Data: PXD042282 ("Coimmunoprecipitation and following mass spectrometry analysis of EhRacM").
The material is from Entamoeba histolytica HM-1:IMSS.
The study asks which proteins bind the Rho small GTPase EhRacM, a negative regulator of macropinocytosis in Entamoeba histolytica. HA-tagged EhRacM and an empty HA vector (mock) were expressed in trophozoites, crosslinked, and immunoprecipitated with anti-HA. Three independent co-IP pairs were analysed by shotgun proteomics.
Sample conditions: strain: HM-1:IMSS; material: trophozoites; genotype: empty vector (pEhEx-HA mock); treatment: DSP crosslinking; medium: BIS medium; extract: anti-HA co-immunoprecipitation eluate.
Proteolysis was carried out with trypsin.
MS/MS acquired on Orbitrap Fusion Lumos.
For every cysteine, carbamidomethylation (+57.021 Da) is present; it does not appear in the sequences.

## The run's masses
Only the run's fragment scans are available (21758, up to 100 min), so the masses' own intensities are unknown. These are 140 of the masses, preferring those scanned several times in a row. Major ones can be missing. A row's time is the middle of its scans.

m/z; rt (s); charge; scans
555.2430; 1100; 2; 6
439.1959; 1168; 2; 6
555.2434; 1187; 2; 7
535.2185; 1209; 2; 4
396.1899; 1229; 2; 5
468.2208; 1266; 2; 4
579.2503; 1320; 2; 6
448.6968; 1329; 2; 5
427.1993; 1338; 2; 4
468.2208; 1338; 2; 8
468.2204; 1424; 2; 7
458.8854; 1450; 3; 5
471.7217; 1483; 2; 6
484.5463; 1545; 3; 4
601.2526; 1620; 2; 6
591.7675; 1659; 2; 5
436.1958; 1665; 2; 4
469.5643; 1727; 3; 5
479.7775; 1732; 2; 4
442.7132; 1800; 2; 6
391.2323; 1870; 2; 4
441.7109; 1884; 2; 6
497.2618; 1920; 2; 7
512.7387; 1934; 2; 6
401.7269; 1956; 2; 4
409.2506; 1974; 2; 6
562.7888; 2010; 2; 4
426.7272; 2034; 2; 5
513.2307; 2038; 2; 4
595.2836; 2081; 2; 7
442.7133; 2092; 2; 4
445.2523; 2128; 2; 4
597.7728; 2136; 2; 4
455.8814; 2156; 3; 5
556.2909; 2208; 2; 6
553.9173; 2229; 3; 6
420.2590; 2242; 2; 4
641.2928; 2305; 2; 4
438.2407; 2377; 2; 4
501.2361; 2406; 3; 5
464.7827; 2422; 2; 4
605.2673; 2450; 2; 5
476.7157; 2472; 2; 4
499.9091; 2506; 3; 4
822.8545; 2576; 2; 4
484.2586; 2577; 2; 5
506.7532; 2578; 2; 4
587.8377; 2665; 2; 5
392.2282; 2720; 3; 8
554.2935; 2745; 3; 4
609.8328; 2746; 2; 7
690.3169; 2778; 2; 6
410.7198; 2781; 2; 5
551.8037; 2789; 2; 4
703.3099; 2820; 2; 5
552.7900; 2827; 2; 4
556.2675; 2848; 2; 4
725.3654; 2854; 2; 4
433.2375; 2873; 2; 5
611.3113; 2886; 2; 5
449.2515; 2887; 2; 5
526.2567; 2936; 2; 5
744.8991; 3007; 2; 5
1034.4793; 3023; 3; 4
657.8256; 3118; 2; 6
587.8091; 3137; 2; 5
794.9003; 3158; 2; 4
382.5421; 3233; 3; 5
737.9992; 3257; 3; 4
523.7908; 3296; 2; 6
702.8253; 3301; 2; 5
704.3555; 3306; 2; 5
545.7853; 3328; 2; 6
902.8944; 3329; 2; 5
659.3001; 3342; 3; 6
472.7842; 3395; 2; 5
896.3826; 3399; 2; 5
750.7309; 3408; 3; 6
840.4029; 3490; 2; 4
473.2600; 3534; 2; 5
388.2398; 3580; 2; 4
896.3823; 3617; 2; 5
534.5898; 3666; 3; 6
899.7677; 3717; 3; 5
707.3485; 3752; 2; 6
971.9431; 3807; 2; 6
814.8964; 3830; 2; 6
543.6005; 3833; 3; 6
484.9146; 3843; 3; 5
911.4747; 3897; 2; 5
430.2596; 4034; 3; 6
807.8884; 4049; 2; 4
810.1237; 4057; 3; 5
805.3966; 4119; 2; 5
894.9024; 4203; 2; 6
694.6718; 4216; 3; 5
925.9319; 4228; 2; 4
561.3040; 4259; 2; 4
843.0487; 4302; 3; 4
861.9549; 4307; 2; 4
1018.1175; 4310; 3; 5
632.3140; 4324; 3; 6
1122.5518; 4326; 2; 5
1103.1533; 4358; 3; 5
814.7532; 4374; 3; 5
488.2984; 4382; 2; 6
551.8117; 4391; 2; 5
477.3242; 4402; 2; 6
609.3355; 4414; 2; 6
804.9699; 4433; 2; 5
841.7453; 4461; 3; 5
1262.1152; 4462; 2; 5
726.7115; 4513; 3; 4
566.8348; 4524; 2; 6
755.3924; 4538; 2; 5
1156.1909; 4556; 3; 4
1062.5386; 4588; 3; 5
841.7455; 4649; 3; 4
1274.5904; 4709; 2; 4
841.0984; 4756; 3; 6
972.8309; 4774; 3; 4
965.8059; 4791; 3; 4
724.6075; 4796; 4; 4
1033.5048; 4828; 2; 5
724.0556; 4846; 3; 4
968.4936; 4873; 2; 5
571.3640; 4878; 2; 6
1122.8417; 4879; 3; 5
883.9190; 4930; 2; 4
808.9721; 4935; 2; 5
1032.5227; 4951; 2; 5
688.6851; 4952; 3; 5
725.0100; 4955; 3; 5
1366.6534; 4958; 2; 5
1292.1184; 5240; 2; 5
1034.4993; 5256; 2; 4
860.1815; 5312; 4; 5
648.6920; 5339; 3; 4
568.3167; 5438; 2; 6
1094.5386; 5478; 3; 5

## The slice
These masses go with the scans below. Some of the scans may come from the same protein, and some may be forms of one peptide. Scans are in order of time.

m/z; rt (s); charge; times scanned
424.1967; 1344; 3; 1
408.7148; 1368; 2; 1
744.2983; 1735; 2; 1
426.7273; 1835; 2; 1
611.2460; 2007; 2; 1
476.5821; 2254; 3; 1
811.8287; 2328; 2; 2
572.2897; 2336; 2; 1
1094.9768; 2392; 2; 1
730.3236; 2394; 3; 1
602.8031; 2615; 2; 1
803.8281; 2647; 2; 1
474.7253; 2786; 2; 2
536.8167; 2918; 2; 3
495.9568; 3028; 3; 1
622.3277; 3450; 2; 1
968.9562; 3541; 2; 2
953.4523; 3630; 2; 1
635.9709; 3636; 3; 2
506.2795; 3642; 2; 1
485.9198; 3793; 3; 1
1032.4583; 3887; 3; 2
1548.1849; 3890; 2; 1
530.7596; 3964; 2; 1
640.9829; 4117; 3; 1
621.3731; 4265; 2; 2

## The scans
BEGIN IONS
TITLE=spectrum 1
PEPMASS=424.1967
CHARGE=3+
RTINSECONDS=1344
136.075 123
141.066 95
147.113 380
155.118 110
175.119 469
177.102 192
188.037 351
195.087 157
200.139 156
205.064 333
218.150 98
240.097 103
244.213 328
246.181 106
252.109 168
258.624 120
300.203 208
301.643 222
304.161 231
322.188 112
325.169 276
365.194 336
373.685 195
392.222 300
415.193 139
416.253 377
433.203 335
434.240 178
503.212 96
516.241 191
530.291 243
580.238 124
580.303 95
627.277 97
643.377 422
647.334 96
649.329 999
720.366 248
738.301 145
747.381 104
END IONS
Peak labels: y1 +R (175.119) | y2 +E (304.161) | y3 +E (433.203) | y4 +M[Oxidation] (580.238) | b4 (434.240) | y3-H2O (415.193) | y4-CH4SO (516.241)
Interpretation: KTGFEQM[Oxidation]EER (99%)
Source protein: Leucine-rich repeat containing protein (EHI_029600, C4M7W1)

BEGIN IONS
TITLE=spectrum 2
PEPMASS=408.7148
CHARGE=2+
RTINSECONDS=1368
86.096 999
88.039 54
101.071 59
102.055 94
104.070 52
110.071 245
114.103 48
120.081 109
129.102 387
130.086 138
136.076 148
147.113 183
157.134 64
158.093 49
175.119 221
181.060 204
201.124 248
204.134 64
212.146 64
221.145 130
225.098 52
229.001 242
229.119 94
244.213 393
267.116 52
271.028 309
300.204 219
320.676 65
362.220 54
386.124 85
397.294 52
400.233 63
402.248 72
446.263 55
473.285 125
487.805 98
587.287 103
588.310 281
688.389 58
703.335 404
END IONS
Peak labels: y1 +R (175.119) | y3 +QV (402.248) | y4 +A (473.285) | y5 +D (588.310) | y6 +D (703.335) | b2 +ID (229.119) | y1-NH3 (158.093) | a2 (201.124) | L/I immonium (86.096) | D immonium (88.039) | Q immonium (101.071)
Interpretation: IDDAQVR (99%)
Source protein: Leucine-rich repeat containing protein (EHI_029600, C4M7W1)

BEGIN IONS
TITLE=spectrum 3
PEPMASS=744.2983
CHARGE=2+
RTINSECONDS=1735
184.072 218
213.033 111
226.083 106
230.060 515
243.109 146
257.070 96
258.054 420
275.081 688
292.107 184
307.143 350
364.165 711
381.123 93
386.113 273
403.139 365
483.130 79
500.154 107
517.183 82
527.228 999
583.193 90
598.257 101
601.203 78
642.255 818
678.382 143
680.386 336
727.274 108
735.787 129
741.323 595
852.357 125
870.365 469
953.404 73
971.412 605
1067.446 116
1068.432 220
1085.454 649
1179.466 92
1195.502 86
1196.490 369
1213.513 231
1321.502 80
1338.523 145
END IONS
Peak labels: y2 +CK (307.143) | y3 +G (364.165) | y4 +Y (527.228) | y5 +D (642.255) | y6 +V (741.323) | y7 +E (870.365) | y8 +T (971.412) | y9 +N (1085.454) | y10 +Q (1213.513) | b2 +CN (275.081) | b3 +Q (403.139) | b4 +N (517.183) | y7-H2O (852.357) | y8-H2O (953.404) | y9-H2O (1067.446) | y9-NH3 (1068.432) | y10-H2O (1195.502) | y10-NH3 (1196.490) | y10-H2O++ (598.257) | b2-H2O (257.070) | b2-NH3 (258.054) | b3-NH3 (386.113) | b4-NH3 (500.154) | b5-NH3 (601.203) | precursor-NH3++ (735.787) | internal-NQ (243.109) | internal-YGC (381.123)
Interpretation: CNQNTEVDYGCK (99%)
Source protein: Galactose/N-acetyl-D-galactosamine lectin heavy subunit 1 (hgl1, P32022) (or a close relative)

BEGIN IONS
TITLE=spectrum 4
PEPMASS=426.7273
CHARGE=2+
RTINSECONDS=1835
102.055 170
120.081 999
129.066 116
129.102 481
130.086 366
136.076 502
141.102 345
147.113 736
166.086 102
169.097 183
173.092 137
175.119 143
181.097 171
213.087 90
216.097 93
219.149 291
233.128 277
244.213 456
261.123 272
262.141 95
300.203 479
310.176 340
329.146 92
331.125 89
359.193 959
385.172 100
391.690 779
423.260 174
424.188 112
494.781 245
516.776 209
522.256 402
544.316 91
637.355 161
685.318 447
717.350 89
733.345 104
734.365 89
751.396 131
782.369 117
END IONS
Peak labels: y1 +K (147.113) | y2 +Y (310.176) | y3 +I (423.260) | y5 +DV (637.355) | y6 +N (751.396) | b2 +TN (216.097) | b3 +D (331.125) | y1-H2O (129.102) | y1-NH3 (130.086) | y6-NH3 (734.365) | internal-NDV (329.146) | Y immonium (136.076)
Interpretation: TNDVIYK (99%)
Source protein: Uncharacterized protein (EHI_004580, C4LYR8)
Apparently also in the isolation window: APYYPDK (2+), giving b2 (169.097) | y2 (262.141) | y3 (359.193) | y4 (522.256) | y5 (685.318) | y6 (782.369)

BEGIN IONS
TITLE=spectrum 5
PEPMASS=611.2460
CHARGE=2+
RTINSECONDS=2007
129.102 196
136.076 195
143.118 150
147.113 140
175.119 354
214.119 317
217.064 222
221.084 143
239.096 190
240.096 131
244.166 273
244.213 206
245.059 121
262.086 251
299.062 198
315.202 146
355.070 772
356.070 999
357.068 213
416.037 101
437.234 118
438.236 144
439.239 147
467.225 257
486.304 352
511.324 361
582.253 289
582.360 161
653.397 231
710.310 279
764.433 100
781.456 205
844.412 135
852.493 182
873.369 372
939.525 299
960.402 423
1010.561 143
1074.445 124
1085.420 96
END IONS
Peak labels: y1 +R (175.119) | y3 +YE (467.225) | y4 +D (582.253) | y5 +Q (710.310) | y6 +Y (873.369) | y7 +S (960.402) | y8 +N (1074.445) | b2 +M[Oxidation]N (262.086) | b2-NH3 (245.059) | Y immonium (136.076)
Interpretation: M[Oxidation]NSYQDYER (99%)
Source protein: Spatacsin C-terminal domain-containing protein (EHI_074150, C4M304)

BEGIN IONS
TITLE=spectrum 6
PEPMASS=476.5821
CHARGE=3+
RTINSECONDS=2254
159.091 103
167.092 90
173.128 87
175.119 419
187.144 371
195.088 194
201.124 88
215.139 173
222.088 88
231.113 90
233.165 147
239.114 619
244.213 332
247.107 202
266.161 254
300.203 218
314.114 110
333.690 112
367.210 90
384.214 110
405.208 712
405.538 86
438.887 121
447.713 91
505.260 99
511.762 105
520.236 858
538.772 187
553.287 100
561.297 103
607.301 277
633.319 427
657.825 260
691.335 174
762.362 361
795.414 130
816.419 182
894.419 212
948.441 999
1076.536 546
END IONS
Peak labels: y1 +R (175.119) | y3 +TE (405.208) | y4 +D (520.236) | y5 +I (633.319) | y6 +E (762.362) | y7 +W (948.441) | y8 +K (1076.536) | y8++ (538.772) | y9++ +H (607.301) | y10++ +T (657.825) | y10+++ (438.887) | b2 +IT (215.139) | b5++ +HKW (333.690) | b6 +E (795.414) | a2 (187.144) | internal-TH (239.114) | internal-HK (266.161) | internal-THK (367.210) | internal-THKW (553.287) | W immonium (159.091)
Interpretation: ITHKWEIDTER (99%)
Source protein: Galactose/N-acetyl-D-galactosamine lectin heavy subunit 1 (hgl1, P32022) (or a close relative)

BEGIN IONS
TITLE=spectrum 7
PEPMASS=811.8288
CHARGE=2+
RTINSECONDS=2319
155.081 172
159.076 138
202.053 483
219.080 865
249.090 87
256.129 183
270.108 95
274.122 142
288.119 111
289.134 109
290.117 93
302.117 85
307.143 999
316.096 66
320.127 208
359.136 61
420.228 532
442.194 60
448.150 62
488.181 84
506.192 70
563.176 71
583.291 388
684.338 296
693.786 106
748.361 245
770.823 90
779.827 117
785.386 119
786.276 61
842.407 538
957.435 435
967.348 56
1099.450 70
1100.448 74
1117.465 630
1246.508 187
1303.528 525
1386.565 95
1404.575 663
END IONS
Peak labels: y2 +CK (307.143) | y3 +L (420.228) | y4 +Y (583.291) | y5 +T (684.338) | y6 +T (785.386) | y7 +G (842.407) | y8 +D (957.435) | y9 +C (1117.465) | y10 +E (1246.508) | y11 +G (1303.528) | y12 +T (1404.575) | b2 +AM[Oxidation] (219.080) | b3 +T (320.127) | b5 +GE (506.192) | y2-H2O (289.134) | y2-NH3 (290.117) | y9-H2O (1099.450) | y9-NH3 (1100.448) | y12-H2O (1386.565) | y12-H2O++ (693.786) | b2-CH4SO (155.081) | b3-CH4SO (256.129) | b3-H2O (302.117) | b4-H2O (359.136) | b5-CH4SO (442.194) | b5-H2O (488.181) | precursor-CH4SO++ (779.827) | internal-TG (159.076) | internal-M[Oxidation]T (249.090) | internal-TGE-H2O (270.108) | internal-LC (274.122) | internal-TGE (288.119) | internal-TGEC (448.150)
Interpretation: AM[Oxidation]TGECDGTTYLCK (99%)
Source protein: Galactose/N-acetyl-D-galactosamine lectin heavy subunit 1 (hgl1, P32022) (or a close relative)

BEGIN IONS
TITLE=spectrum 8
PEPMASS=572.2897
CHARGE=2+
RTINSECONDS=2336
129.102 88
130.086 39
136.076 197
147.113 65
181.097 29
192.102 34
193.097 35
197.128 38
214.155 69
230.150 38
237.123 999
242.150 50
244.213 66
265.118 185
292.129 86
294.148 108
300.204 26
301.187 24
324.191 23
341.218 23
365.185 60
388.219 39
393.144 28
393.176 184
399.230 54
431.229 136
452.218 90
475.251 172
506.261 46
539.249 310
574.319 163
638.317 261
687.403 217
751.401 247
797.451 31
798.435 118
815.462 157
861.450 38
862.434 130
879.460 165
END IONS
Peak labels: y1 +K (147.113) | y2 +M[Oxidation] (294.148) | y3 +A (365.185) | y4 +S (452.218) | y5 +S (539.249) | y6 +V (638.317) | y7 +L (751.401) | y8 +Q (879.460) | b2 +TY (265.118) | b3 +Q (393.176) | b4 +L (506.261) | y1-H2O (129.102) | y1-NH3 (130.086) | y2-CH4SO (230.150) | y3-CH4SO (301.187) | y4-CH4SO (388.219) | y5-CH4SO (475.251) | y6-CH4SO (574.319) | y7-CH4SO (687.403) | y8-CH4SO (815.462) | y8-H2O (861.450) | y8-NH3 (862.434) | y8-H2O++ (431.229) | a2 (237.123) | internal-QL-CO (214.155) | internal-QL (242.150) | internal-YQ (292.129) | internal-QLV (341.218) | internal-SSAM[Oxidation] (393.144) | Y immonium (136.076)
Interpretation: TYQLVSSAM[Oxidation]K (99%)
Source protein: Galactose/N-acetyl-D-galactosamine lectin heavy subunit 1 (hgl1, P32022) (or a close relative)

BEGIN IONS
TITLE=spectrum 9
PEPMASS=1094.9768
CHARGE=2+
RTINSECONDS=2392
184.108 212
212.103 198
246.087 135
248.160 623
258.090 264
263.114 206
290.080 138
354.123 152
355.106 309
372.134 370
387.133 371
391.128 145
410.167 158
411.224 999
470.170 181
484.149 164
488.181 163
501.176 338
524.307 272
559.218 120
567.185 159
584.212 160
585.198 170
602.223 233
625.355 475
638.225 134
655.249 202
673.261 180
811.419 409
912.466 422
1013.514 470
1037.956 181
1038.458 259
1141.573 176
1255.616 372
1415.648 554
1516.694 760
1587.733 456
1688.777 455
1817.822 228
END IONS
Peak labels: y2 +TK (248.160) | y3 +Y (411.224) | y4 +I (524.307) | y5 +T (625.355) | y7 +GE (811.419) | y8 +T (912.466) | y9 +T (1013.514) | y10 +Q (1141.573) | y11 +N (1255.616) | y12 +C (1415.648) | y13 +T (1516.694) | y14 +A (1587.733) | y15 +T (1688.777) | y16 +E (1817.822) | y18++ +PC (1037.956) | b2 +NP (212.103) | b3 +C (372.134) | b4 +E (501.176) | b5 +T (602.223) | b6 +A (673.261) | b3-H2O (354.123) | b3-NH3 (355.106) | b4-NH3 (484.149) | b5-H2O (584.212) | b5-NH3 (585.198) | b6-H2O (655.249) | a2 (184.108) | internal-PC (258.090) | internal-CE (290.080) | internal-PCE (387.133) | internal-CET (391.128) | internal-PCET (488.181) | internal-PCETA (559.218) | y18++ M+1 (1038.458)
Interpretation: NPCETATCNQTTGETIYTK (99%)
Source protein: Galactose/N-acetyl-D-galactosamine lectin heavy subunit 1 (hgl1, P32022)

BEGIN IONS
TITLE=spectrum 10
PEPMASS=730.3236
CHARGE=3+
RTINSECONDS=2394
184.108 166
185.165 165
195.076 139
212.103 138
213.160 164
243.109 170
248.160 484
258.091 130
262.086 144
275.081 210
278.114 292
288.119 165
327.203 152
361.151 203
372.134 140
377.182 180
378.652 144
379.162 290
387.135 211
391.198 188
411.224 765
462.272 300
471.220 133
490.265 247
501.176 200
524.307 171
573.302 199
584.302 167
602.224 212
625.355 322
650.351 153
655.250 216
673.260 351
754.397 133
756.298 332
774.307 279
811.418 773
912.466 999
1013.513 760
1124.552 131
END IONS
Same neutral mass as scan 9, at another charge and at about the same time. The peaks in common include that scan's b6, y2, y3, y4, y5, y7, y8 and y9.
Peak labels: y2 +TK (248.160) | y3 +Y (411.224) | y4 +I (524.307) | y5 +T (625.355) | y6 +E (754.397) | y7 +G (811.418) | y8 +T (912.466) | y9 +T (1013.513) | b2 +NP (212.103) | b3 +C (372.134) | b4 +E (501.176) | b5 +T (602.224) | b6 +A (673.260) | b7 +T (774.307) | y10-NH3 (1124.552) | b2-NH3 (195.076) | b6-H2O (655.250) | b7-H2O (756.298) | a2 (184.108) | internal-NQ (243.109) | internal-PC (258.091) | internal-TC (262.086) | internal-CN (275.081) | internal-TGE (288.119) | internal-PCE (387.135)
Interpretation: NPCETATCNQTTGETIYTK (98%)
Source protein: Galactose/N-acetyl-D-galactosamine lectin heavy subunit 1 (hgl1, P32022)

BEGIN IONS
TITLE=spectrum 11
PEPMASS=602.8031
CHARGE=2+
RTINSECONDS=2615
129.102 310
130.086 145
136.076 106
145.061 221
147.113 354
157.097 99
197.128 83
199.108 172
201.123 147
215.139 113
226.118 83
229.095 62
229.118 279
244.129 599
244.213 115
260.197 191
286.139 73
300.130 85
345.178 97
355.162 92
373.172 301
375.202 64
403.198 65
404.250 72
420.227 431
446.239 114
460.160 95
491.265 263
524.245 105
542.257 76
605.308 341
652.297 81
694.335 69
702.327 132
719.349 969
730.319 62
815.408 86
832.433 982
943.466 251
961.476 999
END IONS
Peak labels: y1 +K (147.113) | y2 +L (260.197) | y3 +C (420.227) | y4 +A (491.265) | y5 +N (605.308) | y6 +N (719.349) | y7 +L (832.433) | y8 +E (961.476) | b2 +SG (145.061) | b3 +V (244.129) | b4 +E (373.172) | y1-H2O (129.102) | y1-NH3 (130.086) | y3-NH3 (403.198) | y6-NH3 (702.327) | y7-NH3 (815.408) | y8-H2O (943.466) | b3-H2O (226.118) | b4-H2O (355.162) | a4 (345.178) | internal-GV (157.097) | internal-VE-CO (201.123) | internal-NN (229.095) | internal-VE (229.118) | internal-GVE (286.139) | internal-NNA (300.130) | internal-NNAC (460.160)
Interpretation: SGVELNNACLK (99%)
Source protein: Galactose/N-acetyl-D-galactosamine lectin heavy subunit 1 (hgl1, P32022) (or a close relative)

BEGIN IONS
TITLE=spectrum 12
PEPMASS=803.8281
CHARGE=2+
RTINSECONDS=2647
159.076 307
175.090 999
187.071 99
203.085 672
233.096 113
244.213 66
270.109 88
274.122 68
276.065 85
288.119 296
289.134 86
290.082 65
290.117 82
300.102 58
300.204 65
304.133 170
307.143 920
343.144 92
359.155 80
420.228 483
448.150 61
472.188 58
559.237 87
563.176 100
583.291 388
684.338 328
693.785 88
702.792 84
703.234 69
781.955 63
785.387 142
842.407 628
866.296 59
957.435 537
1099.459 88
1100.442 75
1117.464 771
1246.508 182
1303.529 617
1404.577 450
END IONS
Compared with scan 7, the neutral mass is about 16.00 Da lighter. Shared peaks include that scan's y5, y6, y7, y8, y9, y10, y11 and y12. Moved by the same mass: scan 7's b2 to 203.085, b3 to 304.133.
Peak labels: y2 +CK (307.143) | y3 +L (420.228) | y4 +Y (583.291) | y5 +T (684.338) | y6 +T (785.387) | y7 +G (842.407) | y8 +D (957.435) | y9 +C (1117.464) | y9++ (559.237) | y10 +E (1246.508) | y11 +G (1303.529) | y12 +T (1404.577) | y12++ (702.792) | b2 +AM (203.085) | b3 +T (304.133) | y2-H2O (289.134) | y2-NH3 (290.117) | y9-H2O (1099.459) | y9-NH3 (1100.442) | y12-H2O++ (693.785) | b4-H2O (343.144) | b5-H2O (472.188) | a2 (175.090) | internal-TG (159.076) | internal-GE (187.071) | internal-MT (233.096) | internal-TGE-H2O (270.109) | internal-LC (274.122) | internal-CD (276.065) | internal-TGE (288.119) | internal-EC (290.082) | internal-TGEC (448.150)
Interpretation: AMTGECDGTTYLCK (99%)
Source protein: Galactose/N-acetyl-D-galactosamine lectin heavy subunit 1 (hgl1, P32022) (or a close relative)

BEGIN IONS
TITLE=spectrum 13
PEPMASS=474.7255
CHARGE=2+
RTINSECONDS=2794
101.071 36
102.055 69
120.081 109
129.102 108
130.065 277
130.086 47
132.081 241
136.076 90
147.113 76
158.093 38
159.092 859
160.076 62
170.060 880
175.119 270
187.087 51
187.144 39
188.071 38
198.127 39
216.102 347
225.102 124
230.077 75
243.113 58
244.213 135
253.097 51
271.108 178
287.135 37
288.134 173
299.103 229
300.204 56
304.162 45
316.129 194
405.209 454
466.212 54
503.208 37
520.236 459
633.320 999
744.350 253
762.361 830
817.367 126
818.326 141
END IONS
Against scan 6, the neutral mass is about 479.29 Da lighter. Shared peaks include scan 6's y1, y3, y4, y5 and y6. Moved by the same mass: scan 6's b6 to 316.129 (b2 here).
Peak labels: y1 +R (175.119) | y2 +E (304.162) | y3 +T (405.209) | y4 +D (520.236) | y5 +I (633.320) | y6 +E (762.361) | b2 +WE (316.129) | y1-NH3 (158.093) | y2-NH3 (287.135) | y4-NH3 (503.208) | y6-H2O (744.350) | a2 (288.134) | precursor-NH3++ (466.212) | E immonium (102.055) | W immonium (159.092)
Interpretation: WEIDTER (99%)
Source protein: Galactose/N-acetyl-D-galactosamine lectin heavy subunit 1 (hgl1, P32022) (or a close relative)

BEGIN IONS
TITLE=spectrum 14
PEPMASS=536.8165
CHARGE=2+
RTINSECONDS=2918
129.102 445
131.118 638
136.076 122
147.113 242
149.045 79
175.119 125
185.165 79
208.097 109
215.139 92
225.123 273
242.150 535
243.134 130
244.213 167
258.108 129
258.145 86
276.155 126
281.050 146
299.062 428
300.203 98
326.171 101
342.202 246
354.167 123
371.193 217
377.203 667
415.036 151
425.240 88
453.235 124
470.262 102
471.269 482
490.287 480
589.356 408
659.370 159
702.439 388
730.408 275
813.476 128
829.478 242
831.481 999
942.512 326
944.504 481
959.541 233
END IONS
Peak labels: y1 +K (147.113) | y2 +E (276.155) | y3 +T (377.203) | y4 +I (490.287) | y5 +V (589.356) | y6 +I (702.439) | y7 +E (831.481) | y8 +Q (959.541) | b2 +IQ (242.150) | b3 +E (371.193) | y1-H2O (129.102) | y2-H2O (258.145) | y7-H2O (813.476) | y8-NH3 (942.512) | y8-H2O++ (471.269) | b2-NH3 (225.123) | b3-NH3 (354.167) | internal-IT (215.139) | internal-EI (243.134) | internal-QE (258.108) | internal-EIV (342.202) | internal-QEIV (470.262)
Interpretation: IQEIVITEK (99%)
Source protein: Galactose/N-acetyl-D-galactosamine lectin heavy subunit 1 (hgl1, P32022) (or a close relative)

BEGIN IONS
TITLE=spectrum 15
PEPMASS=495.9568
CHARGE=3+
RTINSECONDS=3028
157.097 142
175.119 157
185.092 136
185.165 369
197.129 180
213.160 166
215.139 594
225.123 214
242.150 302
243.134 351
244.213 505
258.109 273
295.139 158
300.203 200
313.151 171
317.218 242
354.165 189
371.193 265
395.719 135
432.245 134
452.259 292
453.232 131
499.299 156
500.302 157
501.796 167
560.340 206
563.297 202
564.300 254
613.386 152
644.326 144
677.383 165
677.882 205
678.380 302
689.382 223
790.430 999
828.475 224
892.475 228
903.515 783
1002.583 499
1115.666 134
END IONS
Against scan 14, this peptide measures about 413.23 Da heavier. Shared peaks include scan 14's b2 and b3. Moved by the same mass: scan 14's y1 to 560.340 (y5 here), y2 to 689.382 (y6 here), y3 to 790.430 (y7 here), y4 to 903.515 (y8 here), y5 to 1002.583 (y9 here).
Peak labels: y3 +GIK (317.218) | y4 +D (432.245) | y5 +K (560.340) | y6 +E (689.382) | y7 +T (790.430) | y7++ (395.719) | y8 +I (903.515) | y8++ (452.259) | y9 +V (1002.583) | y9++ (501.796) | y10 +I (1115.666) | b2 +IQ (242.150) | b3 +E (371.193) | y12-H2O++ (677.882) | y12-NH3++ (678.380) | b2-NH3 (225.123) | b3-NH3 (354.165) | internal-IV-CO (185.165) | internal-IT-H2O (197.129) | internal-IV (213.160) | internal-IT (215.139) | internal-EI (243.134) | internal-QE (258.109)
Interpretation: IQEIVITEKDGIK (99%)
Source protein: Galactose/N-acetyl-D-galactosamine lectin heavy subunit 1 (hgl1, P32022) (or a close relative)

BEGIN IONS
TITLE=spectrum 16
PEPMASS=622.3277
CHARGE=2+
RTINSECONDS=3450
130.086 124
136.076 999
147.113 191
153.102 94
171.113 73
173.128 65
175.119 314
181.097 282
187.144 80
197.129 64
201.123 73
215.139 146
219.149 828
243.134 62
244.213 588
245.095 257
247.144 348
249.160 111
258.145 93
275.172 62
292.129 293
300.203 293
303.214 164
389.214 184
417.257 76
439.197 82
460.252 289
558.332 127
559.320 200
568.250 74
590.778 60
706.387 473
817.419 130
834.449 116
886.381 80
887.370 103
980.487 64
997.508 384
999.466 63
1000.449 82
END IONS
Peak labels: y1 +K (147.113) | y2 +Q (275.172) | y3 +N (389.214) | y4 +A (460.252) | y5 +V (559.320) | y6 +F (706.387) | y7 +Q (834.449) | y8 +Y (997.508) | b2 +FV (247.144) | y1-NH3 (130.086) | y2-NH3 (258.145) | y7-NH3 (817.419) | y8-NH3 (980.487) | a2 (219.149) | internal-VA (171.113) | internal-YQ (292.129) | internal-YQF (439.197) | Y immonium (136.076)
Interpretation: FVYQFVANQK (99%)
Source protein: Spatacsin C-terminal domain-containing protein (EHI_074150, C4M304)

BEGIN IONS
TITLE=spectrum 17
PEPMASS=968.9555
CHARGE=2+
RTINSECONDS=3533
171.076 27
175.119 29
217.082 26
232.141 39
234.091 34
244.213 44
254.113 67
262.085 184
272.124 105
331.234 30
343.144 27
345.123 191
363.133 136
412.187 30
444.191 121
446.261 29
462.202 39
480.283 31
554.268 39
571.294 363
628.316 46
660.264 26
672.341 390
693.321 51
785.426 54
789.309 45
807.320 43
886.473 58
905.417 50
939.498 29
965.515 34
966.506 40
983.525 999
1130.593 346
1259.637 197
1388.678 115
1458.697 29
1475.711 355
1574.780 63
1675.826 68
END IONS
Peak labels: y1 +R (175.119) | y2 +G (232.141) | y5 +PNQ (571.294) | y6 +T (672.341) | y7 +I (785.426) | y8 +T (886.473) | y9 +P (983.525) | y10 +F (1130.593) | y11 +E (1259.637) | y12 +E (1388.678) | y13 +S (1475.711) | y14 +V (1574.780) | y15 +T (1675.826) | b2 +TC (262.085) | b3 +T (363.133) | b4 +V (462.202) | b7 +SEE (807.320) | y5-NH3 (554.268) | y9-H2O (965.515) | y9-NH3 (966.506) | y13-NH3 (1458.697) | b3-H2O (345.123) | b4-H2O (444.191) | b6-H2O (660.264) | b7-H2O (789.309) | a2 (234.091) | internal-SE (217.082)
Interpretation: TCTVSEEFPTITPNQGR (99%)
Source protein: Galactose/N-acetyl-D-galactosamine lectin heavy subunit 1 (hgl1, P32022) (or a close relative)

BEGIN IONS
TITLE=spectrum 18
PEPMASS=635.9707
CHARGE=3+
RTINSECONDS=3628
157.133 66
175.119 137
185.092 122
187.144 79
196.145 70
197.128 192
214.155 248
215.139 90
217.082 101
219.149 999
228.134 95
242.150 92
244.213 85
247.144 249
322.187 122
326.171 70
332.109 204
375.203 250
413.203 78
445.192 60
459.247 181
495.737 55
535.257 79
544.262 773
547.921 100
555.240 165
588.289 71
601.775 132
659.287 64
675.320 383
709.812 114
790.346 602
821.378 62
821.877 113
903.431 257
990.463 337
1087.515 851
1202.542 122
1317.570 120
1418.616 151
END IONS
Peak labels: y1 +R (175.119) | y2 +F (322.187) | y3 +H (459.247) | y4 +E (588.289) | y5 +S (675.320) | y6 +D (790.346) | y7 +L (903.431) | y8 +S (990.463) | y8++ (495.737) | y9 +P (1087.515) | y9++ (544.262) | y10 +D (1202.542) | y10++ (601.775) | y11 +D (1317.570) | y11++ (659.287) | y12 +T (1418.616) | y12++ (709.812) | b2 +FV (247.144) | b3 +Q (375.203) | y9-H2O++ (535.257) | y14-H2O++ (821.378) | y14-NH3++ (821.877) | a2 (219.149) | internal-PS (185.092) | internal-LT-CO (187.144) | internal-LT-H2O (197.128) | internal-QL-CO (214.155) | internal-LT (215.139) | internal-TD (217.082) | internal-VQ (228.134) | internal-QL (242.150) | internal-TDD (332.109) | internal-DPSL (413.203) | internal-LTDD (445.192)
Interpretation: FVQLTDDPSLDSEHFR (99%)
Source protein: Galactose/N-acetyl-D-galactosamine lectin heavy subunit 1 (hgl1, P32022) (or a close relative)

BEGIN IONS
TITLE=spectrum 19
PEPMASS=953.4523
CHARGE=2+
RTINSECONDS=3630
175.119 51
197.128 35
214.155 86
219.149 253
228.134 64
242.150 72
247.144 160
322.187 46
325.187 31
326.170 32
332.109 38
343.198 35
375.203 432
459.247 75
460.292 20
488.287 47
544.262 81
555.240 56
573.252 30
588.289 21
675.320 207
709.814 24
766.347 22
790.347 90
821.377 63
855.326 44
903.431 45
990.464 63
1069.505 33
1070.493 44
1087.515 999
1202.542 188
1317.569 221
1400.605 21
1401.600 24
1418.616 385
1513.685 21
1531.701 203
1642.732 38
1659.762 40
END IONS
The same neutral mass as scan 18, in a different charge state and at about the same time. Recurring here: that scan's y7, y8, y9, y9++, y10, y11, y12 and y12++.
Peak labels: y1 +R (175.119) | y2 +F (322.187) | y3 +H (459.247) | y4 +E (588.289) | y5 +S (675.320) | y6 +D (790.347) | y7 +L (903.431) | y8 +S (990.464) | y9 +P (1087.515) | y9++ (544.262) | y10 +D (1202.542) | y11 +D (1317.569) | y12 +T (1418.616) | y12++ (709.814) | y13 +L (1531.701) | y13++ (766.347) | y14 +Q (1659.762) | b2 +FV (247.144) | b3 +Q (375.203) | b4 +L (488.287) | y9-H2O (1069.505) | y9-NH3 (1070.493) | y12-H2O (1400.605) | y12-NH3 (1401.600) | y13-H2O (1513.685) | y14-NH3 (1642.732) | y14-H2O++ (821.377) | a2 (219.149) | a4 (460.292) | internal-QL-CO (214.155) | internal-VQ (228.134) | internal-QL (242.150) | internal-QLT-H2O (325.187) | internal-TDD (332.109) | internal-QLT (343.198)
Interpretation: FVQLTDDPSLDSEHFR (99%)
Source protein: Galactose/N-acetyl-D-galactosamine lectin heavy subunit 1 (hgl1, P32022) (or a close relative)

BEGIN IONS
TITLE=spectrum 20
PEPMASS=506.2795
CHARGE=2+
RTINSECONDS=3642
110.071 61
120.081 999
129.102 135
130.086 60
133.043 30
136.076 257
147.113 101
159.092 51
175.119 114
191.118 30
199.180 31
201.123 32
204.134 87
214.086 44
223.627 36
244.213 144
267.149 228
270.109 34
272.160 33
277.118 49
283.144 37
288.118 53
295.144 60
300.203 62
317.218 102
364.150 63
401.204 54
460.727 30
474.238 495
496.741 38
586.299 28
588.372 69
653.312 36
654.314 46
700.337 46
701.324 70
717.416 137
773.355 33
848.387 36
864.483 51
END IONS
Peak labels: y1 +K (147.113) | y2 +G (204.134) | y3 +I (317.218) | y6 +SAI (588.372) | y7 +E (717.416) | y8 +F (864.483) | b2 +FF (295.144) | y1-H2O (129.102) | y1-NH3 (130.086) | a2 (267.149) | internal-ESA-H2O (270.109) | internal-SAI (272.160) | internal-FE (277.118) | internal-ESA (288.118) | internal-FES (364.150) | internal-ESAI (401.204) | F immonium (120.081)
Interpretation: FFESAIIGK (99%)
Source protein: Spatacsin C-terminal domain-containing protein (EHI_074150, C4M304)

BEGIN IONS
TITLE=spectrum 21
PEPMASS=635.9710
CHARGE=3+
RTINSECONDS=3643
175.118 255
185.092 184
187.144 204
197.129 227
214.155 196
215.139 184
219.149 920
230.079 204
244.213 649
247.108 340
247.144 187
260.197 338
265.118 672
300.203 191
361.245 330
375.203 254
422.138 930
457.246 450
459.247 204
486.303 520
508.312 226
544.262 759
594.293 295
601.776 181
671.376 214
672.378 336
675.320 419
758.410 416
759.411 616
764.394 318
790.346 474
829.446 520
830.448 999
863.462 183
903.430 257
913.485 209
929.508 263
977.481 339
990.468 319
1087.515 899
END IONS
Same precursor as scan 18 and at about the same time. The peaks in common include scan 18's y3, y5, y6, y7, y8, y9, y9++ and y10++.
Peak labels: y1 +R (175.118) | y3 +HF (459.247) | y5 +SE (675.320) | y6 +D (790.346) | y7 +L (903.430) | y8 +S (990.468) | y9 +P (1087.515) | y9++ (544.262) | y10++ +D (601.776) | b2 +FV (247.144) | b3 +Q (375.203) | a2 (219.149)
Interpretation: FVQLTDDPSLDSEHFR (99%)
Source protein: Galactose/N-acetyl-D-galactosamine lectin heavy subunit 1 (hgl1, P32022) (or a close relative)
Apparently also in the isolation window: EYM[Oxidation]ASYFTLK (2+), giving y2 (260.197) | y3 (361.245) | y4 (508.312) | y5 (671.376) | y6 (758.410) | y7 (829.446)

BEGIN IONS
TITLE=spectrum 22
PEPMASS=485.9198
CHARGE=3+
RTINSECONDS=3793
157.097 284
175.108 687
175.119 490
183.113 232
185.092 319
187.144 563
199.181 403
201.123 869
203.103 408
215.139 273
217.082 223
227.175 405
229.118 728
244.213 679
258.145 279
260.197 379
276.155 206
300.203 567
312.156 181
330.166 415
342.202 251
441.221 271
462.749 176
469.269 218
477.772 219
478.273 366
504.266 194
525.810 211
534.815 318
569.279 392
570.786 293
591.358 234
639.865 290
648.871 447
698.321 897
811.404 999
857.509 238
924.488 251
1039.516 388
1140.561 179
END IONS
Peak labels: y1 +R (175.119) | y3 +HE (441.221) | y4 +Q (569.279) | y5 +E (698.321) | y6 +L (811.404) | y7 +I (924.488) | y7++ (462.749) | y8 +D (1039.516) | y9 +T (1140.561) | y9++ (570.786) | b2 +TT (203.103) | b2-H2O (185.092) | a2 (175.108) | internal-LTD-H2O (312.156) | internal-LTD (330.166) | internal-DIL (342.202)
Interpretation: TTLTDILEQHER (99%)
Source protein: Spatacsin C-terminal domain-containing protein (EHI_074150, C4M304)

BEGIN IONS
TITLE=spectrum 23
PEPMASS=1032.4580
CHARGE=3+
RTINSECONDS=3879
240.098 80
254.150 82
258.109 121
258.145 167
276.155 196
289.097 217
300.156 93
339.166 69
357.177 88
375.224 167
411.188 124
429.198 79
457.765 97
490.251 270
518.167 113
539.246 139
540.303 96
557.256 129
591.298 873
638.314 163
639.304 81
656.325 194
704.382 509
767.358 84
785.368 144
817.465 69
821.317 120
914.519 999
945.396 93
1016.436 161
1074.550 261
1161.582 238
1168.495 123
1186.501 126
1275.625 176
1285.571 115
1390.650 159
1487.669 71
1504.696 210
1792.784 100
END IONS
Peak labels: y2 +EK (276.155) | y3 +V (375.224) | y4 +D (490.251) | y5 +T (591.298) | y6 +I (704.382) | y7 +I (817.465) | y8 +P (914.519) | y8++ (457.765) | y9 +C (1074.550) | y10 +S (1161.582) | y11 +N (1275.625) | y11++ (638.314) | y12 +D (1390.650) | y13 +N (1504.696) | y15 +CQ (1792.784) | b3 +EGI (300.156) | b4 +E (429.198) | b5 +Q (557.256) | b6 +V (656.325) | b7 +E (785.368) | b8 +C (945.396) | b9 +A (1016.436) | y2-H2O (258.145) | y13-NH3 (1487.669) | b4-H2O (411.188) | b5-H2O (539.246) | b6-NH3 (639.304) | b7-H2O (767.358) | b11-H2O (1186.501) | b12-H2O (1285.571) | internal-EQ-H2O (240.098) | internal-EQ (258.109) | internal-CQ (289.097) | internal-EQV-H2O (339.166) | internal-EQV (357.177) | internal-CQND (518.167) | internal-PIITD (540.303)
Interpretation: EGIEQVECASTVCQNDNSCPIITDVEK (99%)
Source protein: Galactose/N-acetyl-D-galactosamine lectin heavy subunit 1 (hgl1, P32022)

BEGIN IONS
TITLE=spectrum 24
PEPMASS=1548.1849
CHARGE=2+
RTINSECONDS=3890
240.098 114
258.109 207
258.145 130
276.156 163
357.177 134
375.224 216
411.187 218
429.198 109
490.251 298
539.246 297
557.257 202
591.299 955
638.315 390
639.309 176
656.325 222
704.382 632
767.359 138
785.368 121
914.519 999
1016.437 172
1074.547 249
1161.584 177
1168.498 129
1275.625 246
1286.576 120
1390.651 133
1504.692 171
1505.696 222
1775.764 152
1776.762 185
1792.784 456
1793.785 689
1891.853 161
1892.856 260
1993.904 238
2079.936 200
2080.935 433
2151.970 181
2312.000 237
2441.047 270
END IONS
The same neutral mass as scan 23, at another charge and at about the same time. Shared peaks include scan 23's y6, y8, y9, y10, y11, y12, y13 and y15.
Peak labels: y2 +EK (276.156) | y3 +V (375.224) | y4 +D (490.251) | y5 +T (591.299) | y6 +I (704.382) | y8 +PI (914.519) | y9 +C (1074.547) | y10 +S (1161.584) | y11 +N (1275.625) | y12 +D (1390.651) | y13 +N (1504.692) | y15 +CQ (1792.784) | y16 +V (1891.853) | y18 +ST (2079.936) | b4 (429.198) | b5 +Q (557.257) | b6 +V (656.325) | b7 +E (785.368) | b9 +CA (1016.437) | y2-H2O (258.145) | y15-NH3 (1775.764) | b4-H2O (411.187) | b5-H2O (539.246) | b6-H2O (638.315) | b7-H2O (767.359) | internal-EQ-H2O (240.098) | internal-EQ (258.109) | internal-EQV (357.177) | y13 M+1 (1505.696) | y15-NH3 M+1 (1776.762) | y15 M+1 (1793.785) | y16 M+1 (1892.856) | y18 M+1 (2080.935)
Interpretation: EGIEQVECASTVCQNDNSCPIITDVEK (99%)
Source protein: Galactose/N-acetyl-D-galactosamine lectin heavy subunit 1 (hgl1, P32022)

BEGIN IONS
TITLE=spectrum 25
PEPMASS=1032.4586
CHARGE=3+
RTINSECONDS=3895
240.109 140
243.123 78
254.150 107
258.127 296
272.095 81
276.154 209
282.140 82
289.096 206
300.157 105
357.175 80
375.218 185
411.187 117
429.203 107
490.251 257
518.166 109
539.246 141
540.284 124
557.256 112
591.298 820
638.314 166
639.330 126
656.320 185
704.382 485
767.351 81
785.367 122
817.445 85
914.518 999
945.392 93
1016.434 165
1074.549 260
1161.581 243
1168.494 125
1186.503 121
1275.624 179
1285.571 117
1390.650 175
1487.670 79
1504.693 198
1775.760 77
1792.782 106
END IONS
Same neutral mass as scan 24, at another charge and at about the same time. Shared peaks include that scan's y6, y8, y9, y10, y11, y12, y13 and y15.
Peak labels: y2 +EK (276.154) | y4 +DV (490.251) | y5 +T (591.298) | y6 +I (704.382) | y8 +PI (914.518) | y9 +C (1074.549) | y10 +S (1161.581) | y11 +N (1275.624) | y11++ (638.314) | y12 +D (1390.650) | y13 +N (1504.693) | y15 +CQ (1792.782) | b3 +EGI (300.157) | b5 +EQ (557.256) | b6 +V (656.320) | b7 +E (785.367) | b8 +C (945.392) | b9 +A (1016.434) | y13-NH3 (1487.670) | y15-NH3 (1775.760) | b4-H2O (411.187) | b5-H2O (539.246) | b7-H2O (767.351) | b11-H2O (1186.503) | b12-H2O (1285.571) | internal-CQ (289.096) | internal-EQV (357.175) | internal-CQND (518.166)
Interpretation: EGIEQVECASTVCQNDNSCPIITDVEK (99%)
Source protein: Galactose/N-acetyl-D-galactosamine lectin heavy subunit 1 (hgl1, P32022)

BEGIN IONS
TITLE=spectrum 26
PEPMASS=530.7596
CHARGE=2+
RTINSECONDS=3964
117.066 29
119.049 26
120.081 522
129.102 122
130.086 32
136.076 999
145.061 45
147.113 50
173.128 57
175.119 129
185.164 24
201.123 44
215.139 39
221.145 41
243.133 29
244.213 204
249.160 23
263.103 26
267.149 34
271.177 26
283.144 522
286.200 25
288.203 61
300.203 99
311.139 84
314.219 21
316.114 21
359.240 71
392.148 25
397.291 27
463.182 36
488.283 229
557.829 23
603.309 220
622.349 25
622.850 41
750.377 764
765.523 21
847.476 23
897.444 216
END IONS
Peak labels: y1 +R (175.119) | y2 +I (288.203) | y3 +A (359.240) | y4 +E (488.283) | y5 +D (603.309) | y6 +F (750.377) | y7 +F (897.444) | b2 +YF (311.139) | y2-NH3 (271.177) | a2 (283.144) | internal-FD (263.103) | internal-DEA (316.114) | internal-FDE (392.148) | internal-FDEA (463.182) | F immonium (120.081) | Y immonium (136.076)
Interpretation: YFFDEAIR (99%)
Source protein: Spatacsin C-terminal domain-containing protein (EHI_074150, C4M304)

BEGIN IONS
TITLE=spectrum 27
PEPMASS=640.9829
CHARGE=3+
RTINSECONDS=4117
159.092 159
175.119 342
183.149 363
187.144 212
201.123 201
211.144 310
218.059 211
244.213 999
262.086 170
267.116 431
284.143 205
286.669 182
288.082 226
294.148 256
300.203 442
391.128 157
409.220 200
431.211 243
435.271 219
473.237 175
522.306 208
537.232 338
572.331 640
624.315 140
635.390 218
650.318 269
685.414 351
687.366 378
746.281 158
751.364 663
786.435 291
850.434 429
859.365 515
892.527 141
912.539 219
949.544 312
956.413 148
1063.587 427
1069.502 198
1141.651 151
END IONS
Peak labels: y1 +R (175.119) | y3 +FI (435.271) | y4 +H (572.331) | y4++ (286.669) | y5 +I (685.414) | y7 +NL (912.539) | y9 +TQ (1141.651) | b2 +M[Oxidation]N (262.086) | b3 +E (391.128)
Interpretation: M[Oxidation]NEM[Oxidation]LETQNLIHFIR (99%)
Source protein: Spatacsin C-terminal domain-containing protein (EHI_074150, C4M304)

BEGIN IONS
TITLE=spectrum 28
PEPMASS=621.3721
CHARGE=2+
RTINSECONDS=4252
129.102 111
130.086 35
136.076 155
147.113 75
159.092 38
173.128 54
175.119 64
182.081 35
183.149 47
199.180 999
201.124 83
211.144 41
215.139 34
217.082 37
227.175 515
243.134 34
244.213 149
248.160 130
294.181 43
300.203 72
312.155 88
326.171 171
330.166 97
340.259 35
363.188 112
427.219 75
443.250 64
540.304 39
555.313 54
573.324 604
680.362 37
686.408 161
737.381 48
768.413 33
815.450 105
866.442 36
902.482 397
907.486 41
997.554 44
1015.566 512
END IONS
Peak labels: y1 +K (147.113) | y2 +T (248.160) | y3 +D (363.188) | y5 +PI (573.324) | y6 +L (686.408) | y7 +E (815.450) | y8 +S (902.482) | y9 +L (1015.566) | b2 +LI (227.175) | b3 +L (340.259) | y1-H2O (129.102) | y1-NH3 (130.086) | y5-H2O (555.313) | y9-H2O (997.554) | a2 (199.180) | internal-LS-CO (173.128) | internal-LP-CO (183.149) | internal-LS (201.124) | internal-LP (211.144) | internal-EL-CO (215.139) | internal-SE (217.082) | internal-EL (243.134) | internal-LSE-H2O (312.155) | internal-PID (326.171) | internal-LSE (330.166) | internal-SELP (427.219) | internal-ILSE (443.250)
Interpretation: LILSELPIDTK (99%)
Source protein: Spatacsin C-terminal domain-containing protein (EHI_074150, C4M304)

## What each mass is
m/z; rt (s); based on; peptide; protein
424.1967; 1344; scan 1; KTGFEQM[Oxidation]EER; Leucine-rich repeat containing protein (C4M7W1)
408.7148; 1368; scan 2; IDDAQVR; Leucine-rich repeat containing protein (C4M7W1)
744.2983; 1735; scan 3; CNQNTEVDYGCK; hgl1 (or a close relative)
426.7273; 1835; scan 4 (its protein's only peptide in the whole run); TNDVIYK; Uncharacterized protein (C4LYR8) (rests on one peptide)
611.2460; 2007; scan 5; M[Oxidation]NSYQDYER; Spatacsin C-terminal domain-containing protein (C4M304)
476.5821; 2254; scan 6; ITHKWEIDTER; hgl1 (or a close relative)
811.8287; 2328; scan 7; AM[Oxidation]TGECDGTTYLCK; hgl1 (or a close relative)
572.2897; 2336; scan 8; TYQLVSSAM[Oxidation]K; hgl1 (or a close relative)
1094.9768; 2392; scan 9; NPCETATCNQTTGETIYTK; hgl1
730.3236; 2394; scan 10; NPCETATCNQTTGETIYTK; hgl1
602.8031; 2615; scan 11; SGVELNNACLK; hgl1 (or a close relative)
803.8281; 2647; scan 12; AMTGECDGTTYLCK; hgl1 (or a close relative)
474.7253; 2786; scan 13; WEIDTER; hgl1 (or a close relative)
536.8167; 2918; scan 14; IQEIVITEK; hgl1 (or a close relative)
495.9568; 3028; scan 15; IQEIVITEKDGIK; hgl1 (or a close relative)
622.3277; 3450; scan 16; FVYQFVANQK; Spatacsin C-terminal domain-containing protein (C4M304)
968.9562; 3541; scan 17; TCTVSEEFPTITPNQGR; hgl1 (or a close relative)
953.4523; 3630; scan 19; FVQLTDDPSLDSEHFR; hgl1 (or a close relative)
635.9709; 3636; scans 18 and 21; FVQLTDDPSLDSEHFR; hgl1 (or a close relative)
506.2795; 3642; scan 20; FFESAIIGK; Spatacsin C-terminal domain-containing protein (C4M304)
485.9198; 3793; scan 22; TTLTDILEQHER; Spatacsin C-terminal domain-containing protein (C4M304)
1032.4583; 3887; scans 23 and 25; EGIEQVECASTVCQNDNSCPIITDVEK; hgl1
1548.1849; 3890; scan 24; EGIEQVECASTVCQNDNSCPIITDVEK; hgl1
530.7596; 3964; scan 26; YFFDEAIR; Spatacsin C-terminal domain-containing protein (C4M304)
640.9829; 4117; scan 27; M[Oxidation]NEM[Oxidation]LETQNLIHFIR; Spatacsin C-terminal domain-containing protein (C4M304)
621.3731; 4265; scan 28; LILSELPIDTK; Spatacsin C-terminal domain-containing protein (C4M304)

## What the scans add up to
- Scans 1 and 2: 2 peptides of Leucine-rich repeat containing protein (EHI_029600, C4M7W1). These scans cover residues 395-404 and 587-593 of its 1656 residues.
- Scans 3, 6, 7, 8, 9, 10, 11, 12, 13, 14, 15, 17, 18, 19, 21, 23, 24 and 25: 12 peptides of Galactose/N-acetyl-D-galactosamine lectin heavy subunit 1 (hgl1, P32022). These scans cover residues 974-986, 1017-1085, 1088-1098, 1111-1121, 1130-1148, 1150-1166 and 1257-1266 of its 1293 residues. 10 of the peptides could also come from a close relative.
- Scans 5, 16, 20, 22, 26, 27 and 28: 7 peptides of Spatacsin C-terminal domain-containing protein (EHI_074150, C4M304). These scans cover residues 6-16, 468-477, 1016-1024, 1247-1263, 1560-1574 and 1813-1824 of its 1886 residues.